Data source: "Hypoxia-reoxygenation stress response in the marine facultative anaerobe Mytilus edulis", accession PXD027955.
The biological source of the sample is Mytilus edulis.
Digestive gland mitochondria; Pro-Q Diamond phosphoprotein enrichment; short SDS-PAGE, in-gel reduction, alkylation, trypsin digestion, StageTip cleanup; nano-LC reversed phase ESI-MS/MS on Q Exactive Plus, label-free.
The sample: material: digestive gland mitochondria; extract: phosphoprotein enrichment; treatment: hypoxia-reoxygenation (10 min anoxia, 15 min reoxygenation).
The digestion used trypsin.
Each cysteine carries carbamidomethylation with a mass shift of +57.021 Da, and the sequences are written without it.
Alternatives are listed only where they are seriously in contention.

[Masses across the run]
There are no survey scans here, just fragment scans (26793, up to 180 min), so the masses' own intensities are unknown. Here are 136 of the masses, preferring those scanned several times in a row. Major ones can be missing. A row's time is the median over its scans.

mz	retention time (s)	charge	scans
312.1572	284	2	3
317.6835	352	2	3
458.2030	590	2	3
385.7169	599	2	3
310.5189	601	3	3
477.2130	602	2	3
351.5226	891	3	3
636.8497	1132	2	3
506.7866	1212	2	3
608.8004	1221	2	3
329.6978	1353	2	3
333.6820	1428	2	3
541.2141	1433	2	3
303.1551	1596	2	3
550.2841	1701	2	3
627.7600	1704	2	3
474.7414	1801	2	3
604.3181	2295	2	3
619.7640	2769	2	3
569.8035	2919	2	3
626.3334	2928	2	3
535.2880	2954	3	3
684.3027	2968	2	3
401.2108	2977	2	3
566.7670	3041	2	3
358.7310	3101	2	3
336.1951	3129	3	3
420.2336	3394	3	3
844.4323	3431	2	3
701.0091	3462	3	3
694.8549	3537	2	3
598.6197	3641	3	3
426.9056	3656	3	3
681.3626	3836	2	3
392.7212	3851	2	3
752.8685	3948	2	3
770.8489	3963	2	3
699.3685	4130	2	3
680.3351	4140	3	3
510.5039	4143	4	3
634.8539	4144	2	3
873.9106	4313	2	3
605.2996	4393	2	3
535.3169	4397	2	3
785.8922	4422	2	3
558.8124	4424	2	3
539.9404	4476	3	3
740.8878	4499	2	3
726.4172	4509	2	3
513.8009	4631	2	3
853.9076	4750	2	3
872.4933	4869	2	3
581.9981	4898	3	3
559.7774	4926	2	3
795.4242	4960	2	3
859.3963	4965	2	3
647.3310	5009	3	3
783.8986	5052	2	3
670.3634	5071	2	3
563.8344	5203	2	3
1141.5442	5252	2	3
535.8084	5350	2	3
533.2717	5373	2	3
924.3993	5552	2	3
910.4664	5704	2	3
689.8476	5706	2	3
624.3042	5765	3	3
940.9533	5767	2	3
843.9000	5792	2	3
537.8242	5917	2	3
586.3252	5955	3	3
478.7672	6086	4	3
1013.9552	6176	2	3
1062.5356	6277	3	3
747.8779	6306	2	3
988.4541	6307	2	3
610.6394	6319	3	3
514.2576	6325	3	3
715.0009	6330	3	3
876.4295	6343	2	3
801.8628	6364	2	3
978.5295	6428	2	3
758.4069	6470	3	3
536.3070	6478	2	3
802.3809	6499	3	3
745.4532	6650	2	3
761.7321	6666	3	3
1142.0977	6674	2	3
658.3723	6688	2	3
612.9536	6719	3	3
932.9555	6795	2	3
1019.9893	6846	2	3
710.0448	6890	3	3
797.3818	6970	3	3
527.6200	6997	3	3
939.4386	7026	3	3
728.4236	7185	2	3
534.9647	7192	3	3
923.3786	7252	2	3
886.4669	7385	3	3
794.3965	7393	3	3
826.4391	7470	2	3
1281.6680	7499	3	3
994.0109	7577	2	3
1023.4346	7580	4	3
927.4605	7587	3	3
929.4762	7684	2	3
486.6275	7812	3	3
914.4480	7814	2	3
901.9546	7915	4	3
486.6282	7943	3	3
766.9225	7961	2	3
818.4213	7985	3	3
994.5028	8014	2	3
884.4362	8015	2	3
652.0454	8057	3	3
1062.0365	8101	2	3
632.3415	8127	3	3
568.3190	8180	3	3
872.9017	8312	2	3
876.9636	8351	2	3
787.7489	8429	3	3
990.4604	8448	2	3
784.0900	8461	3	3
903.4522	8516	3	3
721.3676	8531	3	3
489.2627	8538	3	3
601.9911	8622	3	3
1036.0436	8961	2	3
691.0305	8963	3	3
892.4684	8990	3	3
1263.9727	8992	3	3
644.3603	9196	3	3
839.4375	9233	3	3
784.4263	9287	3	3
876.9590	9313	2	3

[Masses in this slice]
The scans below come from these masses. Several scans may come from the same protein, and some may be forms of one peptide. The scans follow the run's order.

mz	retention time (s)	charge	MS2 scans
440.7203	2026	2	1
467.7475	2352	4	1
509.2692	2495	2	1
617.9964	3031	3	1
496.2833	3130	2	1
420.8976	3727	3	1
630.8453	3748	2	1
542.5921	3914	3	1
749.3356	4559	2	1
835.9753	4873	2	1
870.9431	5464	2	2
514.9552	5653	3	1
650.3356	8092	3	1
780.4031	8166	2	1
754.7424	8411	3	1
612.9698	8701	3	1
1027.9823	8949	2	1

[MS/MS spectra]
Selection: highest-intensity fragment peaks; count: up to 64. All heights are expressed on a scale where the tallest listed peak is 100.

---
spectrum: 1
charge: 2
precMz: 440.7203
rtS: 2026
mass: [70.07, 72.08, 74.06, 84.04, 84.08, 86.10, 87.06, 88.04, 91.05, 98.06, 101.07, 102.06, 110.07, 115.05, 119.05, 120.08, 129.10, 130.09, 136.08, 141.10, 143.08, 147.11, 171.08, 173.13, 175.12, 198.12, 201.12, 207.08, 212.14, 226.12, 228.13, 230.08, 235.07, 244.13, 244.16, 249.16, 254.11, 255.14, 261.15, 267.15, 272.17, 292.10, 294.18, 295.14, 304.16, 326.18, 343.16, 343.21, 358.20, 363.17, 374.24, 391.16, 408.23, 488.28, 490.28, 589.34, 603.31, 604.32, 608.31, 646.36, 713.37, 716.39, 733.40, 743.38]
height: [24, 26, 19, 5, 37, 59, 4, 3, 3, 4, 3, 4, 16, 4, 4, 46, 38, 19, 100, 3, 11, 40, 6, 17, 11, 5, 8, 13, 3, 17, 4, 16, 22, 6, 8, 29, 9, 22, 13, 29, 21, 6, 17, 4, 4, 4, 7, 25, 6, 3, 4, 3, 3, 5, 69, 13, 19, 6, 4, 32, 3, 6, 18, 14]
Possible peptides: no reliable match

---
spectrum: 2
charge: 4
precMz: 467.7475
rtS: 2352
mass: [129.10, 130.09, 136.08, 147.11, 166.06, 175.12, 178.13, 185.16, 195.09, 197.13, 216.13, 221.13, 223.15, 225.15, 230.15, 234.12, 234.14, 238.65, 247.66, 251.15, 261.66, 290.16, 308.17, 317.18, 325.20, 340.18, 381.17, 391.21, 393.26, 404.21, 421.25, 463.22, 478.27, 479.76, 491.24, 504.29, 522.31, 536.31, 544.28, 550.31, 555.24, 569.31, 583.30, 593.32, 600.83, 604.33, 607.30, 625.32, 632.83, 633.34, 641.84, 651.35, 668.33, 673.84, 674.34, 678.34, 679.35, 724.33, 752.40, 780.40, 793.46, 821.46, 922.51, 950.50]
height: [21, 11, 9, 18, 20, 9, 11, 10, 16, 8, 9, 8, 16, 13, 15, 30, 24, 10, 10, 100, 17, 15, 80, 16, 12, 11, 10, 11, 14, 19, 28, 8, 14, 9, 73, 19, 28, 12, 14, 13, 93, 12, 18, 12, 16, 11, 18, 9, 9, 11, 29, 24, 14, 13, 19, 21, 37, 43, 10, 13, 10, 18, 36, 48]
Possible peptides:
* LHGLTPARPQELSSM(+15.99)SK (prob. 0.99)
Source protein: Large ribosomal subunit protein eL34 (MEDL_63093, A0A8S3V270)
Explained peaks: y1-H2O at 129.10 | y1-NH3 at 130.09 | y1 at 147.11 | HG internal at 195.09 | y2-H2O at 216.13 | a2 at 223.15 | y2 at 234.14 | b2 at 251.15 | b3-H2O at 290.16 | b3 at 308.17 | y3-CH4SO at 317.18 | PAR internal at 325.20 | a4 at 393.26 | y4-CH4SO at 404.21 | b4 at 421.25 | y8²⁺ at 463.22 | y5-CH4SO at 491.24 | b5-H2O at 504.29 | b5 at 522.31 | b10²⁺ at 536.31 | PARPQ internal at 550.31 | y5 at 555.24 | y11-CH4SO²⁺ at 593.32 | b11²⁺ at 600.83 | y6-CH4SO at 604.33 | y11²⁺ at 625.32 | y12-CH4SO²⁺ at 641.84 | y6 at 668.33 | y12²⁺ at 673.84 | y12²⁺ isotope at 674.34 | PARPQE internal at 679.35

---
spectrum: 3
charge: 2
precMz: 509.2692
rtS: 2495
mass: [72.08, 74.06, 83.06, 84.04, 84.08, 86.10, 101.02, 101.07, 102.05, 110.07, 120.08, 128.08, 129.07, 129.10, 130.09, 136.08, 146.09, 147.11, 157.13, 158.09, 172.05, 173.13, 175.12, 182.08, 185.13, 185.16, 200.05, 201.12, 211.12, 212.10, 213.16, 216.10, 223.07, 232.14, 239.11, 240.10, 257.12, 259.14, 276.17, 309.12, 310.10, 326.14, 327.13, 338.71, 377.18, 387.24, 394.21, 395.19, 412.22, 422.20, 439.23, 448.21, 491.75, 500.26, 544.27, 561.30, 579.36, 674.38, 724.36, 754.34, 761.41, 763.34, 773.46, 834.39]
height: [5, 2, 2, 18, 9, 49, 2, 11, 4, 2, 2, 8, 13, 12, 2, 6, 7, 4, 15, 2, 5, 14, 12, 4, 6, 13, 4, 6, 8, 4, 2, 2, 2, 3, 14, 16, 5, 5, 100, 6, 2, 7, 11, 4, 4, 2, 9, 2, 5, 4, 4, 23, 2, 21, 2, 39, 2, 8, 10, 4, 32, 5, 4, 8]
Possible peptides:
* QQSILGDTR (prob. 0.99)
Source protein: Ras GTPase-activating-like protein IQGAP1,Ras GTPase-activating-like protein IQGAP3,Ras GTPase-activating-like protein IQGAP2 (MEDL_30399, A0A8S3S8P5)
Explained peaks: imm(T) at 74.06 | imm(Q-NH3) at 84.04 | imm(L/I) at 86.10 | a1 at 101.07 | y1-NH3 at 158.09 | SI-CO internal at 173.13 | y1 at 175.12 | SI internal at 201.12 | y4-NH3²⁺ at 216.10 | b2-H2O at 239.11 | b2-NH3 at 240.10 | b2 at 257.12 | y2-NH3 at 259.14 | y2 at 276.17 | b3-H2O at 326.14 | b3-NH3 at 327.13 | b4-H2O at 439.23 | y4 at 448.21 | p-H2O²⁺ at 500.26 | y5-NH3 at 544.27 | y5 at 561.30 | y6 at 674.38 | b7-H2O at 724.36 | y7 at 761.41

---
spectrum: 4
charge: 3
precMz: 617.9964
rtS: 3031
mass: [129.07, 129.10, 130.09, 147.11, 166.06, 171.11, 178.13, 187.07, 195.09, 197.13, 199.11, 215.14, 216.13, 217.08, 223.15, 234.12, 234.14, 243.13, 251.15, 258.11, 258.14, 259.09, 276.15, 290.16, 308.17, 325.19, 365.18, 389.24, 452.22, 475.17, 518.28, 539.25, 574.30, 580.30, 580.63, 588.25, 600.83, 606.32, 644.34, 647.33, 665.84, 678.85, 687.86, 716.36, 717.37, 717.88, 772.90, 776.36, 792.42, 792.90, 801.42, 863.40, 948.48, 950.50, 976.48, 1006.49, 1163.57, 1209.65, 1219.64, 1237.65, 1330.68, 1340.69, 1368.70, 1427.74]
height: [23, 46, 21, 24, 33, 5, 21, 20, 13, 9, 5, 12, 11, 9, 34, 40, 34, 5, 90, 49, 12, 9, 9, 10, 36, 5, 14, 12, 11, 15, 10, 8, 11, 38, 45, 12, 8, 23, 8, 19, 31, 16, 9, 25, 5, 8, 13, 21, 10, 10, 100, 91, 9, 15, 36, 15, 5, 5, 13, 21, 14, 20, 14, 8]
Compared with scan 2, this peptide measures about 15.99 Da lighter. The peaks in common include scan 2's b2, b3, b11²⁺, y1 and y2. Shifted by that mass, divided by the ion's charge: that scan's y5 to 539.25, y12²⁺ to 665.84.
Possible peptides:
* LHGLTPARPQELSSMSK (prob. 0.99)
Source protein: Large ribosomal subunit protein eL34 (MEDL_63093, A0A8S3V270)
Explained peaks: y1-H2O at 129.10 | y1-NH3 at 130.09 | y1 at 147.11 | y2-H2O at 216.13 | a2 at 223.15 | y2 at 234.14 | b2 at 251.15 | b3-H2O at 290.16 | b3 at 308.17 | y3 at 365.18 | y4 at 452.22 | y5 at 539.25 | y16³⁺ at 580.30 | y16³⁺ isotope at 580.63 | b11²⁺ at 600.83 | y12²⁺ at 665.84 | y13²⁺ at 716.36 | y14²⁺ at 772.90 | y15-H2O²⁺ at 792.42 | y15-NH3²⁺ at 792.90 | y15²⁺ at 801.42 | y9 at 1006.49 | y12 at 1330.68

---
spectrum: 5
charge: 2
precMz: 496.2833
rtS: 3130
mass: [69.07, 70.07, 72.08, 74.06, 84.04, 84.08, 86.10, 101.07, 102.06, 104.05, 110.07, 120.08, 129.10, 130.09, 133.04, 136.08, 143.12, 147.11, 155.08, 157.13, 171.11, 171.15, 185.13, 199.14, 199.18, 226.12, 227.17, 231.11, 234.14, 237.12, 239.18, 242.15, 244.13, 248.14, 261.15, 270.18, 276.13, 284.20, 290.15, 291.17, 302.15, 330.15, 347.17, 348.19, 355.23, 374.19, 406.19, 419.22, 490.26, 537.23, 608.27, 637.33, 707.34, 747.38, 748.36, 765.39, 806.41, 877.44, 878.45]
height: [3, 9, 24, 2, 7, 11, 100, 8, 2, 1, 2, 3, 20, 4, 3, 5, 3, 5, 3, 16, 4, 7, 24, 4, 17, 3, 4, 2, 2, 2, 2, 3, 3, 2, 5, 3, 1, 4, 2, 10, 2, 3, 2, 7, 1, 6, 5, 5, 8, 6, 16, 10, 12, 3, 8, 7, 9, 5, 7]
Possible peptides:
* ILQFAASNK (prob. 0.99)
Source protein: Ras GTPase-activating-like protein IQGAP1,Ras GTPase-activating-like protein IQGAP3,Ras GTPase-activating-like protein IQGAP2 (MEDL_30399, A0A8S3S8P5)
Explained peaks: imm(Q-NH3) at 84.04 | imm(K-NH3) at 84.08 | imm(L/I) at 86.10 | imm(Q) at 101.07 | imm(F) at 120.08 | y1-H2O at 129.10 | y1-NH3 at 130.09 | y1 at 147.11 | a2 at 199.18 | b2 at 227.17 | y5-NH3²⁺ at 237.12 | LQ internal at 242.15 | y2-NH3 at 244.13 | QF-CO internal at 248.14 | y2 at 261.15 | QF internal at 276.13 | FAA internal at 290.15 | QFA internal at 347.17 | y3 at 348.19 | b3 at 355.23 | y7-H2O²⁺ at 374.19 | y4 at 419.22 | y5 at 490.26 | y6 at 637.33 | y7-H2O at 747.38 | y7-NH3 at 748.36 | y7 at 765.39
Apparently also in the isolation window: IAVVAMDGSK (2+), giving b2 at 185.13 | y2 at 234.14 | b3 at 284.20 | y3 at 291.17 | y4 at 406.19 | y5 at 537.23 | y6 at 608.27 | y7 at 707.34 | y8 at 806.41 | y9 at 877.44

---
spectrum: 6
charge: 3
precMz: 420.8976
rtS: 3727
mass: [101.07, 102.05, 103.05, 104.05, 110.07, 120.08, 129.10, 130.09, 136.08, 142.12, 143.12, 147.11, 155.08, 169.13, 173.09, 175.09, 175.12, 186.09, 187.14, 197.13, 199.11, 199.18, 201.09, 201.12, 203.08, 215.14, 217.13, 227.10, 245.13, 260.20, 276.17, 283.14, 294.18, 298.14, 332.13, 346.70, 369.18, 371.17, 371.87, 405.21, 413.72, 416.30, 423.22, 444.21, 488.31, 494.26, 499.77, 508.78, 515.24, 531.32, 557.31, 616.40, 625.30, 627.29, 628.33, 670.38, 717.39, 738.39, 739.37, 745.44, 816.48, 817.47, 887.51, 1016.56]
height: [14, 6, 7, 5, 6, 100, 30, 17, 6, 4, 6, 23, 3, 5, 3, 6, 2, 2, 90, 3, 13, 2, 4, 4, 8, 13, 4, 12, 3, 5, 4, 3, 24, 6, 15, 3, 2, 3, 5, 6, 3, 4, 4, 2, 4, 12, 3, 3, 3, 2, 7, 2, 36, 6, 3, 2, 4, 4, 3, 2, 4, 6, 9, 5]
Possible peptides:
* FPEAAEKDILK (prob. 0.99)
Source protein: Ras GTPase-activating-like protein IQGAP1,Ras GTPase-activating-like protein IQGAP3,Ras GTPase-activating-like protein IQGAP2 (MEDL_30399, A0A8S3S8P5)
Explained peaks: imm(E) at 102.05 | imm(F) at 120.08 | y1-H2O at 129.10 | y1-NH3 at 130.09 | y1 at 147.11 | EA-CO internal at 173.09 | y3²⁺ at 187.14 | PE-CO internal at 199.11 | EA internal at 201.09 | a2 at 217.13 | PE internal at 227.10 | b2 at 245.13 | y2 at 260.20 | PEA internal at 298.14 | PEAA internal at 369.18 | y10³⁺ at 371.87 | AEKD internal at 444.21 | y4 at 488.31 | y9-H2O²⁺ at 499.77 | y9²⁺ at 508.78 | y10²⁺ at 557.31 | y5 at 616.40 | y6 at 745.44 | y7 at 816.48 | y8 at 887.51 | y9 at 1016.56

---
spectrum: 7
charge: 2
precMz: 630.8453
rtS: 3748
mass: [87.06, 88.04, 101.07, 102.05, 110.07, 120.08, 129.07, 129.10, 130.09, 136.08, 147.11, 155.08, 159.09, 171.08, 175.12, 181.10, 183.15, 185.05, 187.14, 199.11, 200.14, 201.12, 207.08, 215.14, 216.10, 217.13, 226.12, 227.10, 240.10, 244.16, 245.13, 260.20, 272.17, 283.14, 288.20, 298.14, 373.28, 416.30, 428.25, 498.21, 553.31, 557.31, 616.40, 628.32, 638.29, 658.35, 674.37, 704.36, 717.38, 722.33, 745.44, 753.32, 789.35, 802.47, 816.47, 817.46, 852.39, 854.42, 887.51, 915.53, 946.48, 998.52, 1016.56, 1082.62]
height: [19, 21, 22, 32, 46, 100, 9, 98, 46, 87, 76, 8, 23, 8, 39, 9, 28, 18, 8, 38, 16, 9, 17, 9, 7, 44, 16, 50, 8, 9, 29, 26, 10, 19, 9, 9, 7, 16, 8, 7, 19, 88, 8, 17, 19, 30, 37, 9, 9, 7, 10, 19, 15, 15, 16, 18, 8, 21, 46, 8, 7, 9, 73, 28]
The same neutral mass as scan 6, in a different charge state and at about the same time. Recurring here: scan 6's y1, y2, y5, y6, y7, y8, y9 and y10²⁺.
Possible peptides:
* FPEAAEKDILK (prob. 0.99)
Source protein: Ras GTPase-activating-like protein IQGAP1,Ras GTPase-activating-like protein IQGAP3,Ras GTPase-activating-like protein IQGAP2 (MEDL_30399, A0A8S3S8P5)
Explained peaks: imm(D) at 88.04 | imm(E) at 102.05 | imm(F) at 120.08 | y1-H2O at 129.10 | y1-NH3 at 130.09 | y1 at 147.11 | a2 at 217.13 | b2 at 245.13 | y2 at 260.20 | PEA internal at 298.14 | y3 at 373.28 | y10²⁺ at 557.31 | y5 at 616.40 | y6 at 745.44 | y7 at 816.47 | y8 at 887.51 | y9 at 1016.56

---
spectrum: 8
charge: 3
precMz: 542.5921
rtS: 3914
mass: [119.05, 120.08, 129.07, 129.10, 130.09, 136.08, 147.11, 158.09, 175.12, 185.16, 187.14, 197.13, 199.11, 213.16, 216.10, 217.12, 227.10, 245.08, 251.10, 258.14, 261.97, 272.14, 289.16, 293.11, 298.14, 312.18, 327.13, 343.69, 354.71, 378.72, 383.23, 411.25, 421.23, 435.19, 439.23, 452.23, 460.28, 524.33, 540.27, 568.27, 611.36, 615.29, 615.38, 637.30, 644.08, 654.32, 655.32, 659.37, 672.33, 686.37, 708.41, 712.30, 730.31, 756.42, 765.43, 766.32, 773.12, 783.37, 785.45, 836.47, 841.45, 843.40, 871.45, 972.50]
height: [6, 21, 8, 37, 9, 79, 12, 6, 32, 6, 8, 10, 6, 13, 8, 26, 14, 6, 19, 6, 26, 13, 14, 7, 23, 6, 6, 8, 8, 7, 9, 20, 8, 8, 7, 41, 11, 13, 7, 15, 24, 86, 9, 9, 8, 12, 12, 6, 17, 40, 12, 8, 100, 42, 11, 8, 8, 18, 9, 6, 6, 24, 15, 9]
Possible peptides:
* KFYESQIDYYNR (prob. 0.99)
Source protein: Ras GTPase-activating-like protein IQGAP1,Ras GTPase-activating-like protein IQGAP3,Ras GTPase-activating-like protein IQGAP2 (MEDL_30399, A0A8S3S8P5)
Explained peaks: imm(F) at 120.08 | imm(Y) at 136.08 | y1-NH3 at 158.09 | y1 at 175.12 | SQ internal at 216.10 | y2-NH3 at 272.14 | y2 at 289.16 | YE internal at 293.11 | YY internal at 327.13 | b3-H2O at 421.23 | y3-NH3 at 435.19 | b3 at 439.23 | y3 at 452.23 | b4 at 568.27 | y4 at 615.29 | b5-H2O at 637.30 | y5-H2O at 712.30 | y5 at 730.31 | b6 at 783.37 | y6 at 843.40

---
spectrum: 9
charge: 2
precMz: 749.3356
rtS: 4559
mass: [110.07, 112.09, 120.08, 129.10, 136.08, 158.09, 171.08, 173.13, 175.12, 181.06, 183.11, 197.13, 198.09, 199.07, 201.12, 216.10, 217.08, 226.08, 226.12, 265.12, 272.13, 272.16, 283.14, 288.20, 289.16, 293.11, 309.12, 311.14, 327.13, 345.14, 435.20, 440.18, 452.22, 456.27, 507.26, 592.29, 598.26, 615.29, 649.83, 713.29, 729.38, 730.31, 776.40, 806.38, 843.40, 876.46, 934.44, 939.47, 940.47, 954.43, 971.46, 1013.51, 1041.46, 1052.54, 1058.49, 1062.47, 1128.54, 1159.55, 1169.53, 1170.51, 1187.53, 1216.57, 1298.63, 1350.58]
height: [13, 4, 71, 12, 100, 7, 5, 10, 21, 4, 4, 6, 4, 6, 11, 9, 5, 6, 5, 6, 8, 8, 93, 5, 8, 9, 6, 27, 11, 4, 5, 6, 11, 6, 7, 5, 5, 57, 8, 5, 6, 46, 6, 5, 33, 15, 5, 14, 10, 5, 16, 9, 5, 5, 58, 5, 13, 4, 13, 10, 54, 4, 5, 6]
Compared with scan 8, the neutral mass is about 128.10 Da lighter. Recurring here: scan 8's y1, y2, y3, y4, y5 and y6. Moved by the same mass: that scan's b3 to 311.14 (b2 here), b4 to 440.18 (b3 here).
Possible peptides:
* FYESQIDYYNR (prob. 0.99)
Source protein: Ras GTPase-activating-like protein IQGAP1,Ras GTPase-activating-like protein IQGAP3,Ras GTPase-activating-like protein IQGAP2 (MEDL_30399, A0A8S3S8P5)
Explained peaks: imm(R-NH3) at 112.09 | imm(F) at 120.08 | imm(Y) at 136.08 | y1-NH3 at 158.09 | y1 at 175.12 | SQ-H2O internal at 198.09 | ES-H2O internal at 199.07 | SQ internal at 216.10 | ES internal at 217.08 | YE-CO internal at 265.12 | y2-NH3 at 272.13 | a2 at 283.14 | y2 at 289.16 | YE internal at 293.11 | b2 at 311.14 | ESQ-H2O internal at 327.13 | ESQ internal at 345.14 | y3-NH3 at 435.20 | b3 at 440.18 | y3 at 452.22 | y4-NH3 at 598.26 | y4 at 615.29 | y5-NH3 at 713.29 | y5 at 730.31 | y6 at 843.40 | y7-NH3 at 954.43 | y7 at 971.46 | y8-NH3 at 1041.46 | y8 at 1058.49 | y9-H2O at 1169.53 | y9-NH3 at 1170.51 | y9 at 1187.53
Apparently also in the isolation window: SLAVDHFEQLSPR (2+), giving b2 at 201.12 | b3 at 272.16 | y6 at 729.38 | y7 at 876.46 | y8 at 1013.51 | y9 at 1128.54

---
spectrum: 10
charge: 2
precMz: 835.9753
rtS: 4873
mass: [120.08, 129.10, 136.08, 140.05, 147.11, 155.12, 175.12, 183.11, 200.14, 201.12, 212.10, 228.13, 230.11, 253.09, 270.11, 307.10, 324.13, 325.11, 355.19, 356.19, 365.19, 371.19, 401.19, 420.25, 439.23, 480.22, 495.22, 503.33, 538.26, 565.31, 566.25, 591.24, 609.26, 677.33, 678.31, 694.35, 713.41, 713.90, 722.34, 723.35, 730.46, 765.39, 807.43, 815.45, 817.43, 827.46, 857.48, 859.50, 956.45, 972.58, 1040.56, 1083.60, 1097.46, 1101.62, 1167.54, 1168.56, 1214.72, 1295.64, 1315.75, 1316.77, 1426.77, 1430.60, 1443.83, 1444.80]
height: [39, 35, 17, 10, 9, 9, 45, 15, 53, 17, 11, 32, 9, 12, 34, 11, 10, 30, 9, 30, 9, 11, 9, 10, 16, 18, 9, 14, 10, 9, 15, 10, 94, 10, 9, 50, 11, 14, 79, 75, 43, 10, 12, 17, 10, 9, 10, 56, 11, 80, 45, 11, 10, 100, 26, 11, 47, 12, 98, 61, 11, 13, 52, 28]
Possible peptides:
* NLQTLELEQVVTRK (prob. 0.99)
Source protein: Ras GTPase-activating-like protein IQGAP1,Ras GTPase-activating-like protein IQGAP3,Ras GTPase-activating-like protein IQGAP2 (MEDL_30399, A0A8S3S8P5)
Explained peaks: y1-H2O at 129.10 | y1 at 147.11 | VT-H2O internal at 183.11 | a2 at 200.14 | VT internal at 201.12 | QT-H2O internal at 212.10 | b2 at 228.13 | QT internal at 230.11 | b3 at 356.19 | LEQ internal at 371.19 | b4-H2O at 439.23 | y4 at 503.33 | y12-H2O²⁺ at 713.41 | y12-NH3²⁺ at 713.90 | y6 at 730.46 | p-NH3²⁺ at 827.46 | y7 at 859.50 | y8 at 972.58 | y9-H2O at 1083.60 | y9 at 1101.62 | y10 at 1214.72 | y11 at 1315.75 | y12 at 1443.83

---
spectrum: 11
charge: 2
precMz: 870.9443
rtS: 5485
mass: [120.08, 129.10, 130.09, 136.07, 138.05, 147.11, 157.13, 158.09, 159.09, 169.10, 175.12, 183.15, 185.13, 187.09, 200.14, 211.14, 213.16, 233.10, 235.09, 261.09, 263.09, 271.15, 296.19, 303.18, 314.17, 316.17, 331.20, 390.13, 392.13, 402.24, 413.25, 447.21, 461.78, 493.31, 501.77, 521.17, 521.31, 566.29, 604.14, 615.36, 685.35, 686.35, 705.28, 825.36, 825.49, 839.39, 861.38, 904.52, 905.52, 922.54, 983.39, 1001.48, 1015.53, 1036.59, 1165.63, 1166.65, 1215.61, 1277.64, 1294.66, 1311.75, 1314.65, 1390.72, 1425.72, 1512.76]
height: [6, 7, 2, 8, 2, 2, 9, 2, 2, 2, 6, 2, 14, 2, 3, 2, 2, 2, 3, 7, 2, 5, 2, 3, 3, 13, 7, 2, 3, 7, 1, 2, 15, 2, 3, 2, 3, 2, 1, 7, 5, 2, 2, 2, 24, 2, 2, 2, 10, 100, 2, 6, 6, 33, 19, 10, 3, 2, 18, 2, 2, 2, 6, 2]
Possible peptides:
* ALMMEENPPLNVVQR (prob. 0.99)
Source protein: Ras GTPase-activating-like protein IQGAP1,Ras GTPase-activating-like protein IQGAP3,Ras GTPase-activating-like protein IQGAP2 (MEDL_30399, A0A8S3S8P5)
Explained peaks: a2 at 157.13 | y1-NH3 at 158.09 | y1 at 175.12 | PL-CO internal at 183.15 | b2 at 185.13 | PL internal at 211.14 | ME-CO internal at 233.10 | MM-CO internal at 235.09 | ME internal at 261.09 | MM internal at 263.09 | y2 at 303.18 | b3 at 316.17 | MEE internal at 390.13 | MME internal at 392.13 | y3 at 402.24 | y7²⁺ at 413.25 | b4 at 447.21 | y8²⁺ at 461.78 | MMEE internal at 521.17 | PPLNV internal at 521.31 | y5 at 615.36 | b6 at 705.28 | y7 at 825.49 | y8-NH3 at 905.52 | y8 at 922.54 | y9 at 1036.59 | y10 at 1165.63 | y11-NH3 at 1277.64 | y11 at 1294.66 | y12 at 1425.72

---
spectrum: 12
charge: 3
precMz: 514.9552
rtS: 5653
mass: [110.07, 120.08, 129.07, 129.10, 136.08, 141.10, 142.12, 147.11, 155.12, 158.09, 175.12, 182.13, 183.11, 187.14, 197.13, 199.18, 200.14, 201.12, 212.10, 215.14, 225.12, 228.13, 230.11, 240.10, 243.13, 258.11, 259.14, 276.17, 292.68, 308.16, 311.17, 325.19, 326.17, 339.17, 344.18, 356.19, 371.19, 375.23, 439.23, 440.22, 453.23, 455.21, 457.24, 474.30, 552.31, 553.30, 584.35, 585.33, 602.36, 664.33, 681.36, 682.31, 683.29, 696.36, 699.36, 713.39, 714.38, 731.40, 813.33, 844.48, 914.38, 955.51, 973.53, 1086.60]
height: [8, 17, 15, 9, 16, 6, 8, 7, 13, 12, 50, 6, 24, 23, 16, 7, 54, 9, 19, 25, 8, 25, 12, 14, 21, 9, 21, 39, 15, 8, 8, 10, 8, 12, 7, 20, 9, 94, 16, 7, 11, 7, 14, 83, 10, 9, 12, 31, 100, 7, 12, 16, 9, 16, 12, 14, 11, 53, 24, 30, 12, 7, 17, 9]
Compared with scan 10, the neutral mass is about 128.09 Da lighter. The peaks in common include that scan's b2 and b3. Moved by the same mass: scan 10's y4 to 375.23 (y3 here), y6 to 602.36 (y5 here), y7 to 731.40 (y6 here), y8 to 844.48 (y7 here), y9 to 973.53 (y8 here).
Possible peptides:
* NLQTLELEQVVTR (prob. 0.99)
Source protein: Ras GTPase-activating-like protein IQGAP1,Ras GTPase-activating-like protein IQGAP3,Ras GTPase-activating-like protein IQGAP2 (MEDL_30399, A0A8S3S8P5)
Explained peaks: y1-NH3 at 158.09 | y1 at 175.12 | VT-H2O internal at 183.11 | TL-CO internal at 187.14 | TL-H2O internal at 197.13 | a2 at 200.14 | VT internal at 201.12 | QT-H2O internal at 212.10 | TL internal at 215.14 | LE-H2O internal at 225.12 | b2 at 228.13 | QT internal at 230.11 | EQ-H2O internal at 240.10 | LE internal at 243.13 | EQ internal at 258.11 | y2-NH3 at 259.14 | y2 at 276.17 | y5-H2O²⁺ at 292.68 | b3-NH3 at 339.17 | TLE internal at 344.18 | b3 at 356.19 | LEQ internal at 371.19 | y3 at 375.23 | b4-H2O at 439.23 | b4 at 457.24 | y4 at 474.30 | b5-H2O at 552.31 | b5-NH3 at 553.30 | y5-H2O at 584.35 | y5-NH3 at 585.33 | y5 at 602.36 | b6-H2O at 681.36 | b6 at 699.36 | y6-H2O at 713.39 | y6-NH3 at 714.38 | y6 at 731.40 | y7 at 844.48 | y8-H2O at 955.51 | y8 at 973.53 | y9 at 1086.60

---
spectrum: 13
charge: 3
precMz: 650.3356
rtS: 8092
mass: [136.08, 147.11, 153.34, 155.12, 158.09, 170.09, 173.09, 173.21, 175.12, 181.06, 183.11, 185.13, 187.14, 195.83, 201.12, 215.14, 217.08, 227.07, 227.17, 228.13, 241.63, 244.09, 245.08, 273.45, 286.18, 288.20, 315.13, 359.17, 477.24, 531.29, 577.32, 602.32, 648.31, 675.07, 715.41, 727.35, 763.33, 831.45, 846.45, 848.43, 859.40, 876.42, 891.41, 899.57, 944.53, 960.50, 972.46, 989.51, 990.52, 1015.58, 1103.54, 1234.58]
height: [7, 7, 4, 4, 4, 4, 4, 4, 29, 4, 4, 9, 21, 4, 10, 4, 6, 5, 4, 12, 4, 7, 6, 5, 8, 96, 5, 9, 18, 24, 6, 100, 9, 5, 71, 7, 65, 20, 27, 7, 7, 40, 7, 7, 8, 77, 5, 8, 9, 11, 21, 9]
Possible peptides:
* KNNYQDIINMIAQDIR (prob. 0.99)
Source protein: Ras GTPase-activating-like protein IQGAP1,Ras GTPase-activating-like protein IQGAP3,Ras GTPase-activating-like protein IQGAP2 (MEDL_30399, A0A8S3S8P5)
Explained peaks: imm(Y) at 136.08 | y1-NH3 at 158.09 | b3-H2O²⁺ at 170.09 | y1 at 175.12 | IA internal at 185.13 | II internal at 227.17 | IN internal at 228.13 | QD internal at 244.09 | y2 at 288.20 | INM internal at 359.17 | y4 at 531.29 | y5 at 602.32 | b5 at 648.31 | y6 at 715.41 | b6 at 763.33 | y7 at 846.45 | a7 at 848.43 | b7-NH3 at 859.40 | b7 at 876.42 | y8 at 960.50 | b8 at 989.51 | b8 isotope at 990.52 | b9 at 1103.54 | b10 at 1234.58

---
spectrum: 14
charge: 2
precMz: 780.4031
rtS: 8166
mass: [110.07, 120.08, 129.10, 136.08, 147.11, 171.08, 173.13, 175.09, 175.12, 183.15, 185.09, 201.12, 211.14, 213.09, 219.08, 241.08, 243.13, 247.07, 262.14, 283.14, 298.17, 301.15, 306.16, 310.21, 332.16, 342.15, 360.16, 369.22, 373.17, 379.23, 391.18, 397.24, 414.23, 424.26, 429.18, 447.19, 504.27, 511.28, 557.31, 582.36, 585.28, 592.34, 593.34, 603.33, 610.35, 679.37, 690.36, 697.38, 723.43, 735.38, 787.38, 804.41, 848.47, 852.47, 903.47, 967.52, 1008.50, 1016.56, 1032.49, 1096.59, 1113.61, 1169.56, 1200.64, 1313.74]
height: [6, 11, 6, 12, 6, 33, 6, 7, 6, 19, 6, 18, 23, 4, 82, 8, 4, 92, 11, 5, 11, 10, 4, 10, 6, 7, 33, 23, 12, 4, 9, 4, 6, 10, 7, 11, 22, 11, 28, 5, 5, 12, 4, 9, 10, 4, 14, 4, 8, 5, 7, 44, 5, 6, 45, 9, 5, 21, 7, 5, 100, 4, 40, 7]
Possible peptides:
* DMLSPLVNSVIEDK (prob. 0.99)
Source protein: Ras GTPase-activating-like protein IQGAP1,Ras GTPase-activating-like protein IQGAP3,Ras GTPase-activating-like protein IQGAP2 (MEDL_30399, A0A8S3S8P5)
Explained peaks: y1-H2O at 129.10 | y1 at 147.11 | LS-CO internal at 173.13 | PL-CO internal at 183.15 | SP internal at 185.09 | LS internal at 201.12 | PL internal at 211.14 | a2 at 219.08 | IE internal at 243.13 | b2 at 247.07 | y2 at 262.14 | VNS-H2O internal at 283.14 | LSP internal at 298.17 | VNS internal at 301.15 | PLV internal at 310.21 | a3 at 332.16 | b3-H2O at 342.15 | b3 at 360.16 | y3-H2O at 373.17 | y3 at 391.18 | SPLV internal at 397.24 | LVNS internal at 414.23 | PLVN internal at 424.26 | b4-H2O at 429.18 | b4 at 447.19 | y4 at 504.27 | PLVNS internal at 511.28 | y10²⁺ at 557.31 | y5 at 603.33 | PLVNSV internal at 610.35 | y6 at 690.36 | y7-NH3 at 787.38 | y7 at 804.41 | y8 at 903.47 | y9 at 1016.56 | y10-NH3 at 1096.59 | y10 at 1113.61 | y11 at 1200.64 | y12 at 1313.74

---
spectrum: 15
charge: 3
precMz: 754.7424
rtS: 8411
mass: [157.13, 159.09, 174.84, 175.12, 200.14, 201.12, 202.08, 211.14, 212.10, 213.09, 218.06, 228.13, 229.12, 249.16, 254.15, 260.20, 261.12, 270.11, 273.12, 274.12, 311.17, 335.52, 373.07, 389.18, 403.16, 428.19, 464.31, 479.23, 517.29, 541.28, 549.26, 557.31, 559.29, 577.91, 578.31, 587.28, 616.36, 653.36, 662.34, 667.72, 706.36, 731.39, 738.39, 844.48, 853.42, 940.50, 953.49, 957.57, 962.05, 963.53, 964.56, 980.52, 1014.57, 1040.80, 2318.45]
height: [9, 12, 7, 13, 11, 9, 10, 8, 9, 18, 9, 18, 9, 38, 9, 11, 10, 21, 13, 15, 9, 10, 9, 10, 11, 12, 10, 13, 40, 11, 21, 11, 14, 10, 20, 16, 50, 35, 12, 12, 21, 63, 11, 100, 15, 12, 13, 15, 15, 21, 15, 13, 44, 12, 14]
Possible peptides:
* YINSAIVAPDGFGIIDVGAEIK (prob. 0.90)
Source protein: Ras GTPase-activating-like protein IQGAP1,Ras GTPase-activating-like protein IQGAP3,Ras GTPase-activating-like protein IQGAP2 (MEDL_30399, A0A8S3S8P5)
Explained peaks: IN-CO internal at 200.14 | ID-CO internal at 201.12 | NS internal at 202.08 | PD internal at 213.09 | IN internal at 228.13 | ID internal at 229.12 | a2 at 249.16 | y2 at 260.20 | PDG internal at 270.11 | NSA internal at 273.12 | y5 at 517.29 | b5 at 549.26 | y6 at 616.36 | b6 at 662.34 | y7 at 731.39 | y8 at 844.48 | y10 at 1014.57

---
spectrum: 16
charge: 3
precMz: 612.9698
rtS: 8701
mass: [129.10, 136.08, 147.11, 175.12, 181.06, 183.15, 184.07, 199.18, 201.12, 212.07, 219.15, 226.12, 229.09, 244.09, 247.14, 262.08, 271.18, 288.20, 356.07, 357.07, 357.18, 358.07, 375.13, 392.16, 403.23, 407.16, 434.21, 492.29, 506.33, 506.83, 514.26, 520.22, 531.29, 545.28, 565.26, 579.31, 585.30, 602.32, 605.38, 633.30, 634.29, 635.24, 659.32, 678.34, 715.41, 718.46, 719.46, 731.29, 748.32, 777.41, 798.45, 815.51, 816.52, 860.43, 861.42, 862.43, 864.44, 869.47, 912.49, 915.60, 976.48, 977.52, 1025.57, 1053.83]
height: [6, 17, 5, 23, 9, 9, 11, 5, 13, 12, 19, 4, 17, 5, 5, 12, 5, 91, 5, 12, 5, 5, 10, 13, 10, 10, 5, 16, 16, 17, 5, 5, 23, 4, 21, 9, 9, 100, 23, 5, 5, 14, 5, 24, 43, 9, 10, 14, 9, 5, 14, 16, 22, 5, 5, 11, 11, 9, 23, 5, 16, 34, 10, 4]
Compared with scan 13, this peptide measures about 112.10 Da lighter. The peaks in common include that scan's y1, y2, y4, y5 and y6.
Possible peptides:
* NNYQDIINM(+15.99)IAQDIR (prob. 0.99)
Source protein: Ras GTPase-activating-like protein IQGAP1,Ras GTPase-activating-like protein IQGAP3,Ras GTPase-activating-like protein IQGAP2 (MEDL_30399, A0A8S3S8P5)
Explained peaks: imm(Y) at 136.08 | y1 at 175.12 | b2-NH3 at 212.07 | b2 at 229.09 | QD internal at 244.09 | NM(+15.99) internal at 262.08 | y2-NH3 at 271.18 | y2 at 288.20 | QDI internal at 357.18 | b3-NH3 at 375.13 | b3 at 392.16 | y3 at 403.23 | YQD internal at 407.16 | y4-NH3 at 514.26 | b4 at 520.22 | y4 at 531.29 | y5-NH3 at 585.30 | y5 at 602.32 | b5 at 635.24 | y6 at 715.41 | b6-NH3 at 731.29 | b6 at 748.32 | y7-CH4SO at 798.45 | y8-CH4SO at 912.49 | y8 at 976.48 | y9-CH4SO at 1025.57

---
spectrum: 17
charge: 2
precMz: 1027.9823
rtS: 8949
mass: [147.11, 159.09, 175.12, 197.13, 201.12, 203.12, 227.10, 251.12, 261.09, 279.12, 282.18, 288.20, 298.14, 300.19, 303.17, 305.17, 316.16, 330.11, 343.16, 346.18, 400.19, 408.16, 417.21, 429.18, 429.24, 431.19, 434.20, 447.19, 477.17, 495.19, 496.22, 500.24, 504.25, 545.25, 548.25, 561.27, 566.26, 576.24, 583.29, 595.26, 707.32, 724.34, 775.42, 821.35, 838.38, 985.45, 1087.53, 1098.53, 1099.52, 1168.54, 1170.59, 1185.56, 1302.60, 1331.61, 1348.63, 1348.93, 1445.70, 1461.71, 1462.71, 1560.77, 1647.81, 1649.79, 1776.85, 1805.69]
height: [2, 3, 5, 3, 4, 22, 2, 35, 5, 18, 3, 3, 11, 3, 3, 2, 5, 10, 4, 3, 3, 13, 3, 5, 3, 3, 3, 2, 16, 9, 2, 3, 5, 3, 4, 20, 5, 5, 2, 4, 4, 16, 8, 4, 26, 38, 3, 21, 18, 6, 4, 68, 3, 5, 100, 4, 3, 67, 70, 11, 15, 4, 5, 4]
Possible peptides:
* FMESVIYSLFNYGSNQR (prob. 0.99)
Source protein: Ras GTPase-activating-like protein IQGAP1,Ras GTPase-activating-like protein IQGAP3,Ras GTPase-activating-like protein IQGAP2 (MEDL_30399, A0A8S3S8P5)
Explained peaks: y1 at 175.12 | SL internal at 201.12 | a2 at 251.12 | ME internal at 261.09 | b2 at 279.12 | SVI-H2O internal at 282.18 | SVI internal at 300.19 | y2 at 303.17 | y3-NH3 at 400.19 | b3 at 408.16 | MESV internal at 447.19 | b4-H2O at 477.17 | b4 at 495.19 | y4 at 504.25 | y5 at 561.27 | b5-H2O at 576.24 | y6 at 724.34 | y7-NH3 at 821.35 | y7 at 838.38 | y8 at 985.45 | y9 at 1098.53 | y10-NH3 at 1168.54 | y10 at 1185.56 | y11 at 1348.63 | y12 at 1461.71 | y12 isotope at 1462.71 | y13 at 1560.77 | y14 at 1647.81 | y15 at 1776.85

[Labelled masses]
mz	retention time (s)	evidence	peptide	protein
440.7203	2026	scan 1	unassigned	-
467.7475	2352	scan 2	LHGLTPARPQELSSM(+15.99)SK	Large ribosomal subunit protein eL34 (A0A8S3V270)
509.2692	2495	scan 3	QQSILGDTR	Ras GTPase-activating-like protein IQGAP1,Ras GTPase-activating-like protein IQGAP3,Ras GTPase-activating-like protein IQGAP2 (A0A8S3S8P5)
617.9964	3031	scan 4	LHGLTPARPQELSSMSK	Large ribosomal subunit protein eL34 (A0A8S3V270)
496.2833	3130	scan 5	ILQFAASNK	Ras GTPase-activating-like protein IQGAP1,Ras GTPase-activating-like protein IQGAP3,Ras GTPase-activating-like protein IQGAP2 (A0A8S3S8P5)
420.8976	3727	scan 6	FPEAAEKDILK	Ras GTPase-activating-like protein IQGAP1,Ras GTPase-activating-like protein IQGAP3,Ras GTPase-activating-like protein IQGAP2 (A0A8S3S8P5)
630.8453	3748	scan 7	FPEAAEKDILK	Ras GTPase-activating-like protein IQGAP1,Ras GTPase-activating-like protein IQGAP3,Ras GTPase-activating-like protein IQGAP2 (A0A8S3S8P5)
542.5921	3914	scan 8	KFYESQIDYYNR	Ras GTPase-activating-like protein IQGAP1,Ras GTPase-activating-like protein IQGAP3,Ras GTPase-activating-like protein IQGAP2 (A0A8S3S8P5)
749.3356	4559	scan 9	FYESQIDYYNR	Ras GTPase-activating-like protein IQGAP1,Ras GTPase-activating-like protein IQGAP3,Ras GTPase-activating-like protein IQGAP2 (A0A8S3S8P5)
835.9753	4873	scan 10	NLQTLELEQVVTRK	Ras GTPase-activating-like protein IQGAP1,Ras GTPase-activating-like protein IQGAP3,Ras GTPase-activating-like protein IQGAP2 (A0A8S3S8P5)
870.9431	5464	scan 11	ALMMEENPPLNVVQR	Ras GTPase-activating-like protein IQGAP1,Ras GTPase-activating-like protein IQGAP3,Ras GTPase-activating-like protein IQGAP2 (A0A8S3S8P5)
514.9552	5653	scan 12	NLQTLELEQVVTR	Ras GTPase-activating-like protein IQGAP1,Ras GTPase-activating-like protein IQGAP3,Ras GTPase-activating-like protein IQGAP2 (A0A8S3S8P5)
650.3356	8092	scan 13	KNNYQDIINMIAQDIR	Ras GTPase-activating-like protein IQGAP1,Ras GTPase-activating-like protein IQGAP3,Ras GTPase-activating-like protein IQGAP2 (A0A8S3S8P5)
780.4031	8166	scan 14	DMLSPLVNSVIEDK	Ras GTPase-activating-like protein IQGAP1,Ras GTPase-activating-like protein IQGAP3,Ras GTPase-activating-like protein IQGAP2 (A0A8S3S8P5)
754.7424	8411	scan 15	YINSAIVAPDGFGIIDVGAEIK	Ras GTPase-activating-like protein IQGAP1,Ras GTPase-activating-like protein IQGAP3,Ras GTPase-activating-like protein IQGAP2 (A0A8S3S8P5)
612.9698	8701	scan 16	NNYQDIINM(+15.99)IAQDIR	Ras GTPase-activating-like protein IQGAP1,Ras GTPase-activating-like protein IQGAP3,Ras GTPase-activating-like protein IQGAP2 (A0A8S3S8P5)
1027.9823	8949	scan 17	FMESVIYSLFNYGSNQR	Ras GTPase-activating-like protein IQGAP1,Ras GTPase-activating-like protein IQGAP3,Ras GTPase-activating-like protein IQGAP2 (A0A8S3S8P5)

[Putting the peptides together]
- Scans 3, 5, 6, 7, 8, 9, 10, 11, 12, 13, 14, 15, 16 and 17: 13 peptides of Ras GTPase-activating-like protein IQGAP1,Ras GTPase-activating-like protein IQGAP3,Ras GTPase-activating-like protein IQGAP2 (MEDL_30399, A0A8S3S8P5). These scans cover residues 648-662, 784-800, 853-866, 941-951, 961-982, 997-1005, 1212-1220, 1233-1261 and 1289-1300 of its 1441 residues.